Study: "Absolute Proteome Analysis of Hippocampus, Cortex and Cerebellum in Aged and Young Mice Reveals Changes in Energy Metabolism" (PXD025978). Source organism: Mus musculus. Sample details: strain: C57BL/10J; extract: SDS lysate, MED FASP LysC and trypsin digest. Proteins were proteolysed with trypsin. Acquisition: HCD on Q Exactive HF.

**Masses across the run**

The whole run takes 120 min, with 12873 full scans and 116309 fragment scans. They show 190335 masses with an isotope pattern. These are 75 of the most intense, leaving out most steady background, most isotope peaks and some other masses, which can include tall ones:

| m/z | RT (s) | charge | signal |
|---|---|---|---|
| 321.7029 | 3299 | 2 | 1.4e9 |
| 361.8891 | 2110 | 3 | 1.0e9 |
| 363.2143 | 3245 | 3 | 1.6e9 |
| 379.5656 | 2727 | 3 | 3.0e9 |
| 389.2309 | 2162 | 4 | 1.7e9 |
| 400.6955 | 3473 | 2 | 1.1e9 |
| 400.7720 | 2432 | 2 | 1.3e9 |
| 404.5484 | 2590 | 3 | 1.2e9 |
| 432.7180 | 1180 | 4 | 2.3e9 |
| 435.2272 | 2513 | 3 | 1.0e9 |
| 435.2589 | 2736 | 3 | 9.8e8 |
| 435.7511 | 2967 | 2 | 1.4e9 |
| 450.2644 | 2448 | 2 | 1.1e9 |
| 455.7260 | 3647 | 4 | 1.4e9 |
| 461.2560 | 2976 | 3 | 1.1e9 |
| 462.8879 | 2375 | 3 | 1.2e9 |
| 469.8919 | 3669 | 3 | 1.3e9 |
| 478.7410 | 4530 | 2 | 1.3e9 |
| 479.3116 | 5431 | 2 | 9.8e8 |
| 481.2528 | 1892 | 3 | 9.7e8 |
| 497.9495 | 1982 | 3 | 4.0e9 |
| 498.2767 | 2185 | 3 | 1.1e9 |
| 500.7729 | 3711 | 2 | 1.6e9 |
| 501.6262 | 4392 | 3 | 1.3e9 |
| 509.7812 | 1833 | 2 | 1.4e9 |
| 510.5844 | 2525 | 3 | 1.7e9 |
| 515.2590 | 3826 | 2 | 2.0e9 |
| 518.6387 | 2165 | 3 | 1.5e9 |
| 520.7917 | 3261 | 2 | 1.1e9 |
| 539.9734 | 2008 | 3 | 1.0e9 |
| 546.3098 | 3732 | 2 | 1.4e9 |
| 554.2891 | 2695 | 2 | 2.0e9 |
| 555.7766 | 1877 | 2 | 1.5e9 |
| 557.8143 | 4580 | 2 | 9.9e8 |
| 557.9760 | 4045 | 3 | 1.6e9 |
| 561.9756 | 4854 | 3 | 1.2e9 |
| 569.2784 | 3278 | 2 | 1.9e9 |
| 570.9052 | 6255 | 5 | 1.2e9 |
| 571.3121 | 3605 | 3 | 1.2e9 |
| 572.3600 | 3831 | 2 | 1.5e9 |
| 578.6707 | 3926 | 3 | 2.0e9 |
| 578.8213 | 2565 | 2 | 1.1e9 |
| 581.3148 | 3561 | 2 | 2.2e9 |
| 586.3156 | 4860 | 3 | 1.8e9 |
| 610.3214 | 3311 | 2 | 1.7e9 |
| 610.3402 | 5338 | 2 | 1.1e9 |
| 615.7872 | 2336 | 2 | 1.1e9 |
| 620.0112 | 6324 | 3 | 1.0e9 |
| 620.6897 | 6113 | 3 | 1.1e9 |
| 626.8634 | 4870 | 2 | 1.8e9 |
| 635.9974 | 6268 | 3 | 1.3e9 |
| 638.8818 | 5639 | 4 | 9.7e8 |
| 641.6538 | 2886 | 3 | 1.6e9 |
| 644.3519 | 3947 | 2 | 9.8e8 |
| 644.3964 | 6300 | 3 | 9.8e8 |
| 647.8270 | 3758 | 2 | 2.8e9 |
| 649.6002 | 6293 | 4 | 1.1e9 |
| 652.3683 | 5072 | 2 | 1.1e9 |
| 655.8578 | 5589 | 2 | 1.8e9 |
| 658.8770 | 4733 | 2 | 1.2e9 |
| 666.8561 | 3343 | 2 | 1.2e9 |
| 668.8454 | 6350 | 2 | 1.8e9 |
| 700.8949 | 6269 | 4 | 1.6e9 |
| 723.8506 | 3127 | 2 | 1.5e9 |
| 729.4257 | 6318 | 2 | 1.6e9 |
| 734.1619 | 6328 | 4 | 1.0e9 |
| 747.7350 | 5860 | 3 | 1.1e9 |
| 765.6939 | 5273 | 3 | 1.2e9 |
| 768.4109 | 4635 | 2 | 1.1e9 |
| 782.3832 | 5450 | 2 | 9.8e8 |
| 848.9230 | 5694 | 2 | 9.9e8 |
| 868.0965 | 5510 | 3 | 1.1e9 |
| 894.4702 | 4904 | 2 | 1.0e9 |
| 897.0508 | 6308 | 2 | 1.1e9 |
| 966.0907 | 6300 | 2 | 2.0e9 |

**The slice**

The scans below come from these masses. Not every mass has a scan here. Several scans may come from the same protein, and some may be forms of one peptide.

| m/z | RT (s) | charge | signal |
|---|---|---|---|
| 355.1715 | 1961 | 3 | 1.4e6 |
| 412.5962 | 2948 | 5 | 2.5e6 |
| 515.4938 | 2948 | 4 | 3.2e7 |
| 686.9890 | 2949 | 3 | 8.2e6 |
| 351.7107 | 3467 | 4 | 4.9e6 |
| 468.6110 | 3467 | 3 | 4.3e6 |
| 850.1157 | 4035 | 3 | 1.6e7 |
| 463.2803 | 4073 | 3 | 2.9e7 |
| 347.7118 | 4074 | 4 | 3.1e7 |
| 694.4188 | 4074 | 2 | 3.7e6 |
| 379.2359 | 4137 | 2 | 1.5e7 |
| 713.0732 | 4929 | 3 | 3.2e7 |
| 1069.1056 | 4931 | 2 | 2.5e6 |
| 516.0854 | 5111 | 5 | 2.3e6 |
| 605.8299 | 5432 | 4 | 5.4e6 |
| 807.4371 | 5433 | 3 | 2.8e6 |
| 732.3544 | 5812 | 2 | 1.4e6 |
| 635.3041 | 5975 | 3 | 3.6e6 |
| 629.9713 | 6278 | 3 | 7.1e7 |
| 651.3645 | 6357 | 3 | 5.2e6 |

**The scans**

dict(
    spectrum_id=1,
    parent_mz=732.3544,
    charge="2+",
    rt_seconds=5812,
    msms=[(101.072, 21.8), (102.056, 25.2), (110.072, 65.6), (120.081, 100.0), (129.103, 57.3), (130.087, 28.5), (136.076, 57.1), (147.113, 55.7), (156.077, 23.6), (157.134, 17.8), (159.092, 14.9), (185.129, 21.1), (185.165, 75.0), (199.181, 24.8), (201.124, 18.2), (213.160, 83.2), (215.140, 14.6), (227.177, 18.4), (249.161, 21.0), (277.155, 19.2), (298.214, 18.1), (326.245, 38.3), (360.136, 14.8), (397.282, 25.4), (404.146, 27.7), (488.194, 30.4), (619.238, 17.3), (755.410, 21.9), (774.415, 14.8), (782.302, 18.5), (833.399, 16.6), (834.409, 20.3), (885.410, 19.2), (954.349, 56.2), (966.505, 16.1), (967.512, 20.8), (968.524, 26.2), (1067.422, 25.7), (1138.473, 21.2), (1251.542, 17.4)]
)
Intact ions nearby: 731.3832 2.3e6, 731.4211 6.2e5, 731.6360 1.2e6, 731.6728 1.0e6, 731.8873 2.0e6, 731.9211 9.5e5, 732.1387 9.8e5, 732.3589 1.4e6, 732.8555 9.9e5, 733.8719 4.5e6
Top candidate: VILALGDYMGATCH
Confidence: 99%
Close rivals: n/a
From: Eukaryotic initiation factor 4A-II (Eif4a2, P10630)
Ion assignments: y1 (156.077), y3 (360.136), y5 (488.194), y6 (619.238), y7 (782.302), y9 (954.349), y10 (1067.422), y11 (1138.473), y12 (1251.542), b2 (213.160), b3 (326.245), b4 (397.282), a2 (185.165), LA-CO internal (157.134), LA internal (185.129), IL-CO internal (199.181), IL internal (227.177), ILA internal (298.214), H immonium (110.072), Y immonium (136.076)

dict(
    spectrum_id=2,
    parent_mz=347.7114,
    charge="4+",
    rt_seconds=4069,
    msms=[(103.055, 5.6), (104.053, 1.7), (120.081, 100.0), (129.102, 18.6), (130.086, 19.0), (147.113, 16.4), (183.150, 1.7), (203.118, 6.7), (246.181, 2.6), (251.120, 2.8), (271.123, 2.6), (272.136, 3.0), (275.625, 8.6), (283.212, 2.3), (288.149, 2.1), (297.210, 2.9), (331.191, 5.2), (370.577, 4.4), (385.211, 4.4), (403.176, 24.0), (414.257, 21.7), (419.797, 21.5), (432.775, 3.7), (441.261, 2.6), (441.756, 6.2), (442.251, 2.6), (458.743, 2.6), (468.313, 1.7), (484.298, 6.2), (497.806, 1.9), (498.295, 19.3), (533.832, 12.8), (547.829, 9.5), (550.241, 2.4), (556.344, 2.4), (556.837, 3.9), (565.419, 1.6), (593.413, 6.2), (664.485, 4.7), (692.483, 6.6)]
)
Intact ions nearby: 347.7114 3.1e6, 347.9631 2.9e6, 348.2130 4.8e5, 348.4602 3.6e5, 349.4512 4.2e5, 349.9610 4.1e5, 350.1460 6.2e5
Top candidate: FMRDPIRILVK
Confidence: 99%
Close rivals: n/a
From: Eukaryotic initiation factor 4A-II (Eif4a2, P10630) (or a close relative)
Ion assignments: y1 (147.113), y2 (246.181), y7++ (419.797), y9+++ (370.577), y10+++ (414.257), b4 (550.241), b4++ (275.625), b7++ (458.743), y1-H2O (129.102), y1-NH3 (130.086), a2 (251.120), RD internal (272.136), MR internal (288.149), MRD internal (403.176), PIRIL internal (593.413), PIRILV internal (692.483), M immonium (104.053), F immonium (120.081)

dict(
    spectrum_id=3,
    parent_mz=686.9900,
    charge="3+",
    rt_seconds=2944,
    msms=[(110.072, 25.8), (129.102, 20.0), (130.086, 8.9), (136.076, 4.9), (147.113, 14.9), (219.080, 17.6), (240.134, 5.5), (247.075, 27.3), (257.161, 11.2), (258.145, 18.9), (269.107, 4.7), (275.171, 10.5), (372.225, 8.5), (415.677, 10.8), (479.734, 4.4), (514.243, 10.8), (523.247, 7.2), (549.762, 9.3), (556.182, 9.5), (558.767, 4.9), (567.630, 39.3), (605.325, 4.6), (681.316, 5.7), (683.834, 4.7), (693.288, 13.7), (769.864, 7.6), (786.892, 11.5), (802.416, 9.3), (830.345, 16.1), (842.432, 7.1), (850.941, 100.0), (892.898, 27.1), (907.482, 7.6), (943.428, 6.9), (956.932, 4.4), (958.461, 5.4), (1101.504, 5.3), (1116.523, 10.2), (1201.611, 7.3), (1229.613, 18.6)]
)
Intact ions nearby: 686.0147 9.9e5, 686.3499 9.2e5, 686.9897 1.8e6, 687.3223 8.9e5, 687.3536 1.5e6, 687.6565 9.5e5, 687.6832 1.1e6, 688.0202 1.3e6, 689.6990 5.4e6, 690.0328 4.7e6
Top candidate: MHARDFTVSALHGDMDQK
Confidence: 99%
Close rivals: n/a
From: Eukaryotic initiation factor 4A-II (Eif4a2, P10630)
Ion assignments: y1 (147.113), y2 (275.171), y6 (693.288), y7 (830.345), y7++ (415.677), y8 (943.428), y10 (1101.504), b2 (269.107), b8 (958.461), b8++ (479.734), b9++ (523.247), b10 (1116.523), b10++ (558.767), b11 (1229.613), b12++ (683.834), b14++ (769.864), b16++ (892.898), b17++ (956.932), y1-H2O (129.102), y1-NH3 (130.086), y2-H2O (257.161), y2-NH3 (258.145), b9-H2O++ (514.243), b10-H2O++ (549.762), a11 (1201.611), p-NH3+++ (681.316), DM-CO internal (219.080), DM internal (247.075), H immonium (110.072)

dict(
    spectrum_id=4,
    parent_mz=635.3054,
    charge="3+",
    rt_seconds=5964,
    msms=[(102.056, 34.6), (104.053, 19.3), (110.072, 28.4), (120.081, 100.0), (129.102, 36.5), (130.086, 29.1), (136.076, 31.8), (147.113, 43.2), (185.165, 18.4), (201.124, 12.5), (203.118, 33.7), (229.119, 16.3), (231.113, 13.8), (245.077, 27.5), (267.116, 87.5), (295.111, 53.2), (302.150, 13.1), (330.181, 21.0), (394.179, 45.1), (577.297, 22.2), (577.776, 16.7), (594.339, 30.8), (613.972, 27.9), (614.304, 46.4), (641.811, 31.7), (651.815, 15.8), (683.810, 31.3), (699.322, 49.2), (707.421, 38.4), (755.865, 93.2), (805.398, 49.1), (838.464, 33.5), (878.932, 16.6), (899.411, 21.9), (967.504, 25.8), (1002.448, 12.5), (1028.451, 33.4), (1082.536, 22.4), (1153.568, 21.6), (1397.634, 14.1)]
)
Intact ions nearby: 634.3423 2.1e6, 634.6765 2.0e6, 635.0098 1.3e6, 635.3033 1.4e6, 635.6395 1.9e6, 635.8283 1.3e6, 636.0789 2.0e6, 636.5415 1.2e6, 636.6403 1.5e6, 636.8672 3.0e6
Top candidate: M[Oxidation]FVLDEADEMLSRGFK
Confidence: 99%
Close rivals: n/a
From: Eukaryotic initiation factor 4A-II (Eif4a2, P10630) (or a close relative)
Ion assignments: y1 (147.113), y5 (594.339), y6 (707.421), y7 (838.464), y8 (967.504), y9 (1082.536), y10 (1153.568), y11++ (641.811), y12 (1397.634), y12++ (699.322), y13++ (755.865), y14++ (805.398), y15++ (878.932), b2 (295.111), b3 (394.179), y1-H2O (129.102), y1-NH3 (130.086), b2-CH4SO (231.113), b3-CH4SO (330.181), b9-CH4SO (1002.448), a2 (267.116), p-CH4SO+++ (613.972), LS internal (201.124), LD internal (229.119), DE internal (245.077), E immonium (102.056), M immonium (104.053), F immonium (120.081), p-CH4SO+++ M+1 (614.304)

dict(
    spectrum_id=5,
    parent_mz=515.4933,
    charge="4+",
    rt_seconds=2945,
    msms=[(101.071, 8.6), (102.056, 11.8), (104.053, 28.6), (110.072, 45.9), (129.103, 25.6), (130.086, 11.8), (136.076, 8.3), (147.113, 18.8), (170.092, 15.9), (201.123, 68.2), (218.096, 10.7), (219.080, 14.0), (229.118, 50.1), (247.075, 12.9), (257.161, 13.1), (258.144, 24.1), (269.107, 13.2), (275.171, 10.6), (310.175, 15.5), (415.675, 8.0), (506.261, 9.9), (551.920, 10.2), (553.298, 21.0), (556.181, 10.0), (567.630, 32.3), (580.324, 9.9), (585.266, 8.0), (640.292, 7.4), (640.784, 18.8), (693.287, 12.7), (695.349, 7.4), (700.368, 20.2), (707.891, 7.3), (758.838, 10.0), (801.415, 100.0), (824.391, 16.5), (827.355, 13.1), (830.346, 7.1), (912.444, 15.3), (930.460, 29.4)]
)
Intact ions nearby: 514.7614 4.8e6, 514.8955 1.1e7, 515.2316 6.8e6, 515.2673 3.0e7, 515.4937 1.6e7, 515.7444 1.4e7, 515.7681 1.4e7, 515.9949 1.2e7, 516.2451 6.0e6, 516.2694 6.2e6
The same neutral mass as scan 3, in a different charge state and at about the same time. Shared peaks include that scan's b2, y1, y2, y6, y7 and y7++.
Top candidate: MHARDFTVSALHGDMDQK
Confidence: 90%
Close rivals: n/a
From: Eukaryotic initiation factor 4A-II (Eif4a2, P10630)
Ion assignments: y1 (147.113), y2 (275.171), y6 (693.287), y7 (830.346), y7++ (415.675), b2 (269.107), y1-H2O (129.103), y1-NH3 (130.086), y2-H2O (257.161), y2-NH3 (258.144), Q immonium (101.071), M immonium (104.053), H immonium (110.072)

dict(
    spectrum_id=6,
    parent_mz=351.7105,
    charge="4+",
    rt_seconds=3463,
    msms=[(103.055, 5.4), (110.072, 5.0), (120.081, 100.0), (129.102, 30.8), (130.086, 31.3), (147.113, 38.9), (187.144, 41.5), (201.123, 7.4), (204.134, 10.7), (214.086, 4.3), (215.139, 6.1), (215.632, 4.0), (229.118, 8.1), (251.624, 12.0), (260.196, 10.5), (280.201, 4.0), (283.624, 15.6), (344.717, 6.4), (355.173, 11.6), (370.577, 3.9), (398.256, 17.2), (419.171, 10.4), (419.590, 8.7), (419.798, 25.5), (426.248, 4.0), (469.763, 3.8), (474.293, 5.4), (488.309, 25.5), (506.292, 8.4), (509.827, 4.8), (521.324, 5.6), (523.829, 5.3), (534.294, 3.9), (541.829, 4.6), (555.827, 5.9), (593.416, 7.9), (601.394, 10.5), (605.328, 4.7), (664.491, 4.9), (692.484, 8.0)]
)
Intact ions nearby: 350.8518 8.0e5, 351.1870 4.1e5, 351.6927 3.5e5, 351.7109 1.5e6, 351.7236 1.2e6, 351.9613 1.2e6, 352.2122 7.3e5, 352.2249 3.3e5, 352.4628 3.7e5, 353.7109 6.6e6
Against scan 2, the neutral mass is about 16.00 Da heavier. Recurring here: scan 2's y1, y7++ and y9+++. Shifted by that mass, divided by the ion's charge: scan 2's b4++ to 283.624, y10+++ to 419.590.
Top candidate: FM[Oxidation]RDPIRILVK
Confidence: 90%
Close rivals: n/a
From: Eukaryotic initiation factor 4A-II (Eif4a2, P10630) (or a close relative)
Ion assignments: y1 (147.113), y7++ (419.798), y7+++ (280.201), y9+++ (370.577), y10+++ (419.590), b4++ (283.624), y1-H2O (129.102), y1-NH3 (130.086), M[Oxidation]RD internal (419.171), PIRIL internal (593.416), PIRILV internal (692.484), F immonium (120.081)

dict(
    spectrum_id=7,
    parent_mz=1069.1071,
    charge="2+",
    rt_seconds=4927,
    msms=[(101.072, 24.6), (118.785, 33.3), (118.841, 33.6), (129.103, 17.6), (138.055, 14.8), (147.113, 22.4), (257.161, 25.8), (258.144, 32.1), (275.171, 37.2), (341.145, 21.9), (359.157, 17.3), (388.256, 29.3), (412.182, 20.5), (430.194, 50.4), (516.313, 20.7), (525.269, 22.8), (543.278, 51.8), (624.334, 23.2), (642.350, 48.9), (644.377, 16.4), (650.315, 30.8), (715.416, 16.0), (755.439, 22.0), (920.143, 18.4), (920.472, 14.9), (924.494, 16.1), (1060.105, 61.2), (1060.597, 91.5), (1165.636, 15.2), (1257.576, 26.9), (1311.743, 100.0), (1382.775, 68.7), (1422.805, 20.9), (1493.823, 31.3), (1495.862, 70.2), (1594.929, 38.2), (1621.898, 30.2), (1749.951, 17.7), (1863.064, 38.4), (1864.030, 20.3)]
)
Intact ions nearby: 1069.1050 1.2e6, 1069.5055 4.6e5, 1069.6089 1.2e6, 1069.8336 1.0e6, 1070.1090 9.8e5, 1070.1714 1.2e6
Top candidate: ETQALVLAPTRELAQQIQK
Confidence: 99%
Close rivals: n/a
From: Eukaryotic initiation factor 4A-II (Eif4a2, P10630)
Ion assignments: y1 (147.113), y2 (275.171), y3 (388.256), y4 (516.313), y5 (644.377), y6 (715.416), y11 (1311.743), y12 (1382.775), y13 (1495.862), y14 (1594.929), b3 (359.157), b4 (430.194), b5 (543.278), b6 (642.350), b7 (755.439), b13 (1422.805), b14 (1493.823), b15 (1621.898), b16 (1749.951), b17 (1863.064), y1-H2O (129.103), y2-H2O (257.161), y2-NH3 (258.144), b3-H2O (341.145), b4-H2O (412.182), b5-H2O (525.269), b6-H2O (624.334), p-H2O++ (1060.105), p-NH3++ (1060.597), Q immonium (101.072)

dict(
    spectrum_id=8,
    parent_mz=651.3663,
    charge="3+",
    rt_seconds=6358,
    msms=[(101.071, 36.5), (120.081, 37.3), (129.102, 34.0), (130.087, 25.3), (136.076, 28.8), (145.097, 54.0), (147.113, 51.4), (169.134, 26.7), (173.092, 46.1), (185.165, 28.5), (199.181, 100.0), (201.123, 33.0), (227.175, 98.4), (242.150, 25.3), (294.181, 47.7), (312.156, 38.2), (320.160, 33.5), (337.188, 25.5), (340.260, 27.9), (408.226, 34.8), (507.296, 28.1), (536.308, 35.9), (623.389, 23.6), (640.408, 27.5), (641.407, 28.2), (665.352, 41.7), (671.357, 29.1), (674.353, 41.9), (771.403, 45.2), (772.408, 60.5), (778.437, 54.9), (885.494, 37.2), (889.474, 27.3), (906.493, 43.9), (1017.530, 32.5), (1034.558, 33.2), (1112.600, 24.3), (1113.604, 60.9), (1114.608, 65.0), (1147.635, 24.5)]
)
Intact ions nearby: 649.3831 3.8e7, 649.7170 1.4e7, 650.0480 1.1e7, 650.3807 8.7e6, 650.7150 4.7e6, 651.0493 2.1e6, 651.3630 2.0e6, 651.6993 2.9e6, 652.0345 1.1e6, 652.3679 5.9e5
Top candidate: TATFAISILQQLEIEFK
Confidence: 98%
Close rivals: n/a
From: Eukaryotic initiation factor 4A-II (Eif4a2, P10630)
Ion assignments: y1 (147.113), y2 (294.181), y4 (536.308), y5 (665.352), y6 (778.437), y7 (906.493), y8 (1034.558), y9 (1147.635), b2 (173.092), y1-H2O (129.102), y1-NH3 (130.087), y7-NH3 (889.474), y8-NH3 (1017.530), b7-H2O (674.353), a2 (145.097), ATF internal (320.160), Q immonium (101.071), F immonium (120.081)

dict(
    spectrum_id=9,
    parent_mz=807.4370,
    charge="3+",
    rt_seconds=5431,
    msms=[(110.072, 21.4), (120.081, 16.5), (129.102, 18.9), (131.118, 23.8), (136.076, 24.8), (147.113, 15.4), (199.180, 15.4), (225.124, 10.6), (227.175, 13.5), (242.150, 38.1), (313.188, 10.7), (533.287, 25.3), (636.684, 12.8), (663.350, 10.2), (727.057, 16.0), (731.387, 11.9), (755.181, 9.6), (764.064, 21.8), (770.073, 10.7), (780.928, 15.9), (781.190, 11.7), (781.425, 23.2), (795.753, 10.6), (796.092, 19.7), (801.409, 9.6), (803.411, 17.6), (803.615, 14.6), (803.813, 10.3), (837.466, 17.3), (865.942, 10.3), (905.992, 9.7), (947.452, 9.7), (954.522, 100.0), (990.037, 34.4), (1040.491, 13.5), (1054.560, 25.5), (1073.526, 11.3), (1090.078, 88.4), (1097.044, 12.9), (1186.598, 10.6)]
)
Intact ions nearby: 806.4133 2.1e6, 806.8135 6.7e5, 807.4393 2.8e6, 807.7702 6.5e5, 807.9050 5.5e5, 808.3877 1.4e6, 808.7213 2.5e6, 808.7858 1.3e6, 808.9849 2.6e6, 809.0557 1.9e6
Top candidate: LQAEAPHIVVGTPGRVFDMLNR
Confidence: 90%
Close rivals: n/a
From: Eukaryotic initiation factor 4A-II (Eif4a2, P10630)
Ion assignments: y4 (533.287), y13++ (731.387), y14++ (780.928), y15++ (837.466), y16++ (905.992), y17++ (954.522), y18++ (990.037), y19++ (1054.560), y20++ (1090.078), y20+++ (727.057), b2 (242.150), b3 (313.188), b2-NH3 (225.124), H immonium (110.072), F immonium (120.081), y14++ M+1 (781.425)

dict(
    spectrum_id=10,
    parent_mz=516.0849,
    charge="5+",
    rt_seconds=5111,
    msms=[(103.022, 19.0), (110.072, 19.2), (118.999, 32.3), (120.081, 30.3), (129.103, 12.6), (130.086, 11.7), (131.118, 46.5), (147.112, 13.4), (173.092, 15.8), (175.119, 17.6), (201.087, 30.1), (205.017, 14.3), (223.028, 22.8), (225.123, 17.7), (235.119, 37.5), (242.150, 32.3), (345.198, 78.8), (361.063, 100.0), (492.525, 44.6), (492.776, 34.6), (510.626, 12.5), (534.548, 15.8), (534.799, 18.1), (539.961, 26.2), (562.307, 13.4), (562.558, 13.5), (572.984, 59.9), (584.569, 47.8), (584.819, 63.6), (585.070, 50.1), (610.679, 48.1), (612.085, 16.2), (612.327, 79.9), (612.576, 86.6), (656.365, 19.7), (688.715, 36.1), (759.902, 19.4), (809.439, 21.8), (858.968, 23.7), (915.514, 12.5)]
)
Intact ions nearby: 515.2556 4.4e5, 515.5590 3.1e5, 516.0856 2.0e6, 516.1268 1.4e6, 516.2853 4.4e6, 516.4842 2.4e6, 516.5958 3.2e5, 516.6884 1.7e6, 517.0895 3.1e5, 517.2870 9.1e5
Compared with scan 9, the neutral mass is about 156.10 Da heavier. Shared peaks include that scan's b2. Moved by the same mass, divided by the ion's charge: scan 9's y13++ to 809.439 (y14++ here), y14++ to 858.968 (y15++ here), y15++ to 915.514 (y16++ here).
Top candidate: LQAEAPHIVVGTPGRVFDMLNRR
Confidence: 90%
Close rivals: n/a
From: Eukaryotic initiation factor 4A-II (Eif4a2, P10630)
Ion assignments: y1 (175.119), y5++ (345.198), y13++ (759.902), y14++ (809.439), y14+++ (539.961), y15++ (858.968), y15+++ (572.984), y16++ (915.514), y16+++ (610.679), y17+++ (656.365), y18+++ (688.715), b2 (242.150), b2-NH3 (225.123), H immonium (110.072), F immonium (120.081)

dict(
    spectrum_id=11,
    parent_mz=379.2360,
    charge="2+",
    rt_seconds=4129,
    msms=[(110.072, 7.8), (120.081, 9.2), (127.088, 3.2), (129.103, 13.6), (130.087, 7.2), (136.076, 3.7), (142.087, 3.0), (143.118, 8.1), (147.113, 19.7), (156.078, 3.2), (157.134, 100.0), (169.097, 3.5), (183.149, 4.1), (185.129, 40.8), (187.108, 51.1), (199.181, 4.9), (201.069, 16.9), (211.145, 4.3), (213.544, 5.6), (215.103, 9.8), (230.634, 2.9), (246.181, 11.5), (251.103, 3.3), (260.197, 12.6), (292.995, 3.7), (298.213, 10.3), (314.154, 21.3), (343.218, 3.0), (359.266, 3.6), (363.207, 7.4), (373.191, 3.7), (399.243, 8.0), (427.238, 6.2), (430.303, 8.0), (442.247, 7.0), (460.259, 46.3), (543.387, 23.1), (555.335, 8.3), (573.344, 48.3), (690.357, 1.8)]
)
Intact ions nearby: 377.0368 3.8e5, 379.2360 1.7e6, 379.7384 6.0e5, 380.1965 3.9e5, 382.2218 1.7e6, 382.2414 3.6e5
Top candidate: AILPCIK
Confidence: 50%
Close rivals: AIIPCIK, probability 50%
From: Eukaryotic initiation factor 4A-II (Eif4a2, P10630) (or a close relative)
Ion assignments for the leading candidate: y1 (147.113), y2 (260.197), y3 (363.207), y4 (460.259), y4++ (230.634), y5 (573.344), b2 (185.129), b3 (298.213), y1-H2O (129.103), y1-NH3 (130.087), y4-H2O (442.247), a2 (157.134), LP-CO internal (183.149), PC internal (201.069), LP internal (211.145), LPC internal (314.154), ILPC internal (427.238)

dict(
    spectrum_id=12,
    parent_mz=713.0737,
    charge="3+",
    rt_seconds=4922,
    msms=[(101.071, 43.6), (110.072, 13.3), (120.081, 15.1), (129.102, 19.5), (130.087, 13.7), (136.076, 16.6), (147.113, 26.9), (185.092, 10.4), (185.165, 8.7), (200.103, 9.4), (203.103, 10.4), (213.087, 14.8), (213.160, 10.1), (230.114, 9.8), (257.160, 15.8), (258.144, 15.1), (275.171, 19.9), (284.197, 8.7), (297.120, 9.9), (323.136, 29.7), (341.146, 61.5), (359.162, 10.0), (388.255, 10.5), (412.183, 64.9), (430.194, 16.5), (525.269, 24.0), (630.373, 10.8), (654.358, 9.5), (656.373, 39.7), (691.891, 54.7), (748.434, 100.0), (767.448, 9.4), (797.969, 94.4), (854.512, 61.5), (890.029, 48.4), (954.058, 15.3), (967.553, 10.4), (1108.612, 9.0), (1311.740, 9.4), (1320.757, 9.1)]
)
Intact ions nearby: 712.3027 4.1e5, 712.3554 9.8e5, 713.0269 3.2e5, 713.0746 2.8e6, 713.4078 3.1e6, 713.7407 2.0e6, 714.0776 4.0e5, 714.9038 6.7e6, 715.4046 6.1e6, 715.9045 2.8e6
Same neutral mass as scan 7, at another charge and at about the same time. The peaks in common include that scan's b4, y1, y2, y3 and y11.
Top candidate: ETQALVLAPTRELAQQIQK
Confidence: 99%
Close rivals: n/a
From: Eukaryotic initiation factor 4A-II (Eif4a2, P10630)
Ion assignments: y1 (147.113), y2 (275.171), y3 (388.255), y11 (1311.740), y11++ (656.373), y12++ (691.891), y13++ (748.434), y14++ (797.969), y15++ (854.512), y16++ (890.029), y17++ (954.058), b4 (430.194), y1-H2O (129.102), y1-NH3 (130.087), y2-H2O (257.160), y2-NH3 (258.144), b2-H2O (213.087), b3-H2O (341.146), b4-H2O (412.183), b5-H2O (525.269), a2 (203.103), LV-CO internal (185.165), QA internal (200.103), LV internal (213.160), TQ internal (230.114), ALV internal (284.197), Q immonium (101.071)

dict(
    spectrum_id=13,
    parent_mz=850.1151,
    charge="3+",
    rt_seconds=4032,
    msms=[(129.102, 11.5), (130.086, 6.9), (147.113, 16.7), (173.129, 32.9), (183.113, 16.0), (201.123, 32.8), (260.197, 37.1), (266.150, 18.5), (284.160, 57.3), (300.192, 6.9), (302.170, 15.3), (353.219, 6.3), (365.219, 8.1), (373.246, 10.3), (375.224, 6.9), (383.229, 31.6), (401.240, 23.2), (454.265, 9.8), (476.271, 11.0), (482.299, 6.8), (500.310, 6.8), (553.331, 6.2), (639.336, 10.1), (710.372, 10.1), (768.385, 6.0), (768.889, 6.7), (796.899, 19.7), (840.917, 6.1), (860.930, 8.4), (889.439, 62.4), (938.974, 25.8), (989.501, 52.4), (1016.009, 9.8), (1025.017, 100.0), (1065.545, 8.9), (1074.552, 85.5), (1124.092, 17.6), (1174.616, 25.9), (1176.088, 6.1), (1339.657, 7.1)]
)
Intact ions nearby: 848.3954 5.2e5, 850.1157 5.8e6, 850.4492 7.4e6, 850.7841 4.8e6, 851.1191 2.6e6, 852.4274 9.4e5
Top candidate: VTTVVATVGQGPERSQEVAYTDIK
Confidence: 99%
Close rivals: n/a
From: Glycogen synthase kinase-3 alpha (Gsk3a, Q2NL51)
Ion assignments: y1 (147.113), y2 (260.197), y3 (375.224), y4 (476.271), y5 (639.336), y6 (710.372), y13++ (768.385), y14++ (796.899), y15++ (860.930), y16++ (889.439), y17++ (938.974), y18++ (989.501), y19++ (1025.017), y20++ (1074.552), y21++ (1124.092), y22++ (1174.616), b2 (201.123), b3 (302.170), b4 (401.240), b5 (500.310), y1-H2O (129.102), y1-NH3 (130.086), y19-H2O++ (1016.009), y20-H2O++ (1065.545), b2-H2O (183.113), b3-H2O (284.160), b4-H2O (383.229), b5-H2O (482.299), b6-H2O (553.331), a2 (173.129), a4 (373.246), TVV internal (300.192), y13++ M+1 (768.889)

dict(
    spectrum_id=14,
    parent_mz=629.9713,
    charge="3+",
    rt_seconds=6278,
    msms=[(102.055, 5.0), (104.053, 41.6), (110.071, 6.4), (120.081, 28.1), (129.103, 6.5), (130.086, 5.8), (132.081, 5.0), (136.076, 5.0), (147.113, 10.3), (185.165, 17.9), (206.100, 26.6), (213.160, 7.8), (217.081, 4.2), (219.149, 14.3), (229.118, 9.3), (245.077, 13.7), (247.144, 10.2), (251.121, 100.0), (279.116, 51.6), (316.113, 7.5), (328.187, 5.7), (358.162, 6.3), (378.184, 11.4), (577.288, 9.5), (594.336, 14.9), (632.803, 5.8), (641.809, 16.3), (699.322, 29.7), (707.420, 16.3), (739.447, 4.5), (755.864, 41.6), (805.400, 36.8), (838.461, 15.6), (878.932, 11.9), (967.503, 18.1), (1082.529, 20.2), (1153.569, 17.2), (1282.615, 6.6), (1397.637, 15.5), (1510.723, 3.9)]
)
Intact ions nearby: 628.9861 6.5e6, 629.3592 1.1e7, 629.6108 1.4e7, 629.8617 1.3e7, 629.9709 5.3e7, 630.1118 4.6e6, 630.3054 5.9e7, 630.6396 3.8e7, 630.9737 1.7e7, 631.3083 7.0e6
Compared with scan 4, this peptide measures about 16.00 Da lighter. The peaks in common include scan 4's y9, y10, y11++, y12, y12++, y13++, y14++ and y15++. Moved by the same mass: scan 4's b2 to 279.116, b3 to 378.184.
Top candidate: MFVLDEADEMLSRGFK
Confidence: 99%
Close rivals: n/a
From: Eukaryotic initiation factor 4A-II (Eif4a2, P10630) (or a close relative)
Ion assignments: y1 (147.113), y5 (594.336), y6 (707.420), y7 (838.461), y8 (967.503), y9 (1082.529), y10 (1153.569), y10++ (577.288), y11 (1282.615), y11++ (641.809), y12 (1397.637), y12++ (699.322), y13 (1510.723), y13++ (755.864), y14++ (805.400), y15++ (878.932), b2 (279.116), b3 (378.184), y1-H2O (129.103), y1-NH3 (130.086), y11-H2O++ (632.803), a2 (251.121), VL-CO internal (185.165), VL internal (213.160), DE-CO internal (217.081), FV-CO internal (219.149), LD internal (229.118), DE internal (245.077), FV internal (247.144), DEA internal (316.113), VLD internal (328.187), LDE internal (358.162), E immonium (102.055), M immonium (104.053), F immonium (120.081)

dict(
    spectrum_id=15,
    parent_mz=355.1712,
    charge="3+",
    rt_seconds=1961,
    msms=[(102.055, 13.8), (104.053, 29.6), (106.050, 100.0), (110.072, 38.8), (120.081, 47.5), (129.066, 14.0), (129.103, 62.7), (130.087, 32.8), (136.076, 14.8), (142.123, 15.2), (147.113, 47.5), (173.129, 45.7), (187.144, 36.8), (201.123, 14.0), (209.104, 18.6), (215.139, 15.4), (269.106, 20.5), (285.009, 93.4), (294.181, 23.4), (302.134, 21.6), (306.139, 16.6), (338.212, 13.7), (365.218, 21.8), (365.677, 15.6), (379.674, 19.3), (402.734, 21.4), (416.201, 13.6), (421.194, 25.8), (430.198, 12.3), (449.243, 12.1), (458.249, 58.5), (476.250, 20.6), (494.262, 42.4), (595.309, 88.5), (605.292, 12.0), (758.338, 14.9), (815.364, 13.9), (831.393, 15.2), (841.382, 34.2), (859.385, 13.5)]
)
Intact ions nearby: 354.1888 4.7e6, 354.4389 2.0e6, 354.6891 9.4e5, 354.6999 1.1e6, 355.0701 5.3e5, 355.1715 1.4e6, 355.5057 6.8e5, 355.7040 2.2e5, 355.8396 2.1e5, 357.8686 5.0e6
Top candidate: MHARDFTVS
Confidence: 98%
Close rivals: n/a
From: Eukaryotic initiation factor 4A-II (Eif4a2, P10630) (or a close relative)
Ion assignments: y1 (106.050), b2 (269.106), b5++ (306.139), b6 (758.338), b6++ (379.674), b7 (859.385), b7++ (430.198), b7-H2O (841.382), b7-H2O++ (421.194), a7 (831.393), M immonium (104.053), H immonium (110.072), F immonium (120.081)

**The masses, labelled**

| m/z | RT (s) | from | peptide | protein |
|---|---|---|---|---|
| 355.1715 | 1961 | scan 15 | MHARDFTVS | Eif4a2 (or a close relative) |
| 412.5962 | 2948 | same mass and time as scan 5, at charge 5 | MHARDFTVSALHGDMDQK | Eif4a2 |
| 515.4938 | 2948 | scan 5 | MHARDFTVSALHGDMDQK | Eif4a2 |
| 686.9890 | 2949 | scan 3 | MHARDFTVSALHGDMDQK | Eif4a2 |
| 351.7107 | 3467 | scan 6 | FM[Oxidation]RDPIRILVK | Eif4a2 (or a close relative) |
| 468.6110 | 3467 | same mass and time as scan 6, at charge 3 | FM[Oxidation]RDPIRILVK | Eif4a2 (or a close relative) |
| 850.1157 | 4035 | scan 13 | VTTVVATVGQGPERSQEVAYTDIK | Gsk3a |
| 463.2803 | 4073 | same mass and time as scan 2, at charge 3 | FMRDPIRILVK | Eif4a2 (or a close relative) |
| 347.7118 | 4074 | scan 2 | FMRDPIRILVK | Eif4a2 (or a close relative) |
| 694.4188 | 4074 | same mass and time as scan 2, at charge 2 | FMRDPIRILVK | Eif4a2 (or a close relative) |
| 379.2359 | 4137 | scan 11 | AILPCIK (I or L uncertain) | Eif4a2 (or a close relative) |
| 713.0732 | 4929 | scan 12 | ETQALVLAPTRELAQQIQK | Eif4a2 |
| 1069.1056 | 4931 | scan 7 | ETQALVLAPTRELAQQIQK | Eif4a2 |
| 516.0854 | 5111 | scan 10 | LQAEAPHIVVGTPGRVFDMLNRR | Eif4a2 |
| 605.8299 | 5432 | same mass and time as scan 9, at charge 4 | LQAEAPHIVVGTPGRVFDMLNR | Eif4a2 |
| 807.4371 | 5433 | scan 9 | LQAEAPHIVVGTPGRVFDMLNR | Eif4a2 |
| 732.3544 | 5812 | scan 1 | VILALGDYMGATCH | Eif4a2 |
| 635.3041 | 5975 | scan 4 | M[Oxidation]FVLDEADEMLSRGFK | Eif4a2 (or a close relative) |
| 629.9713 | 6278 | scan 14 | MFVLDEADEMLSRGFK | Eif4a2 (or a close relative) |
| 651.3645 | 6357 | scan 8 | TATFAISILQQLEIEFK | Eif4a2 |

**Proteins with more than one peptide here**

- Scans 1, 2, 3, 4, 5, 6, 7, 8, 9, 10, 11, 12, 14 and 15: 10 peptides of Eukaryotic initiation factor 4A-II (Eif4a2, P10630). These scans cover residues 63-69, 84-133, 148-170, 179-194, 228-238 and 293-310 of its 407 residues. 4 of the peptides could also come from a close relative.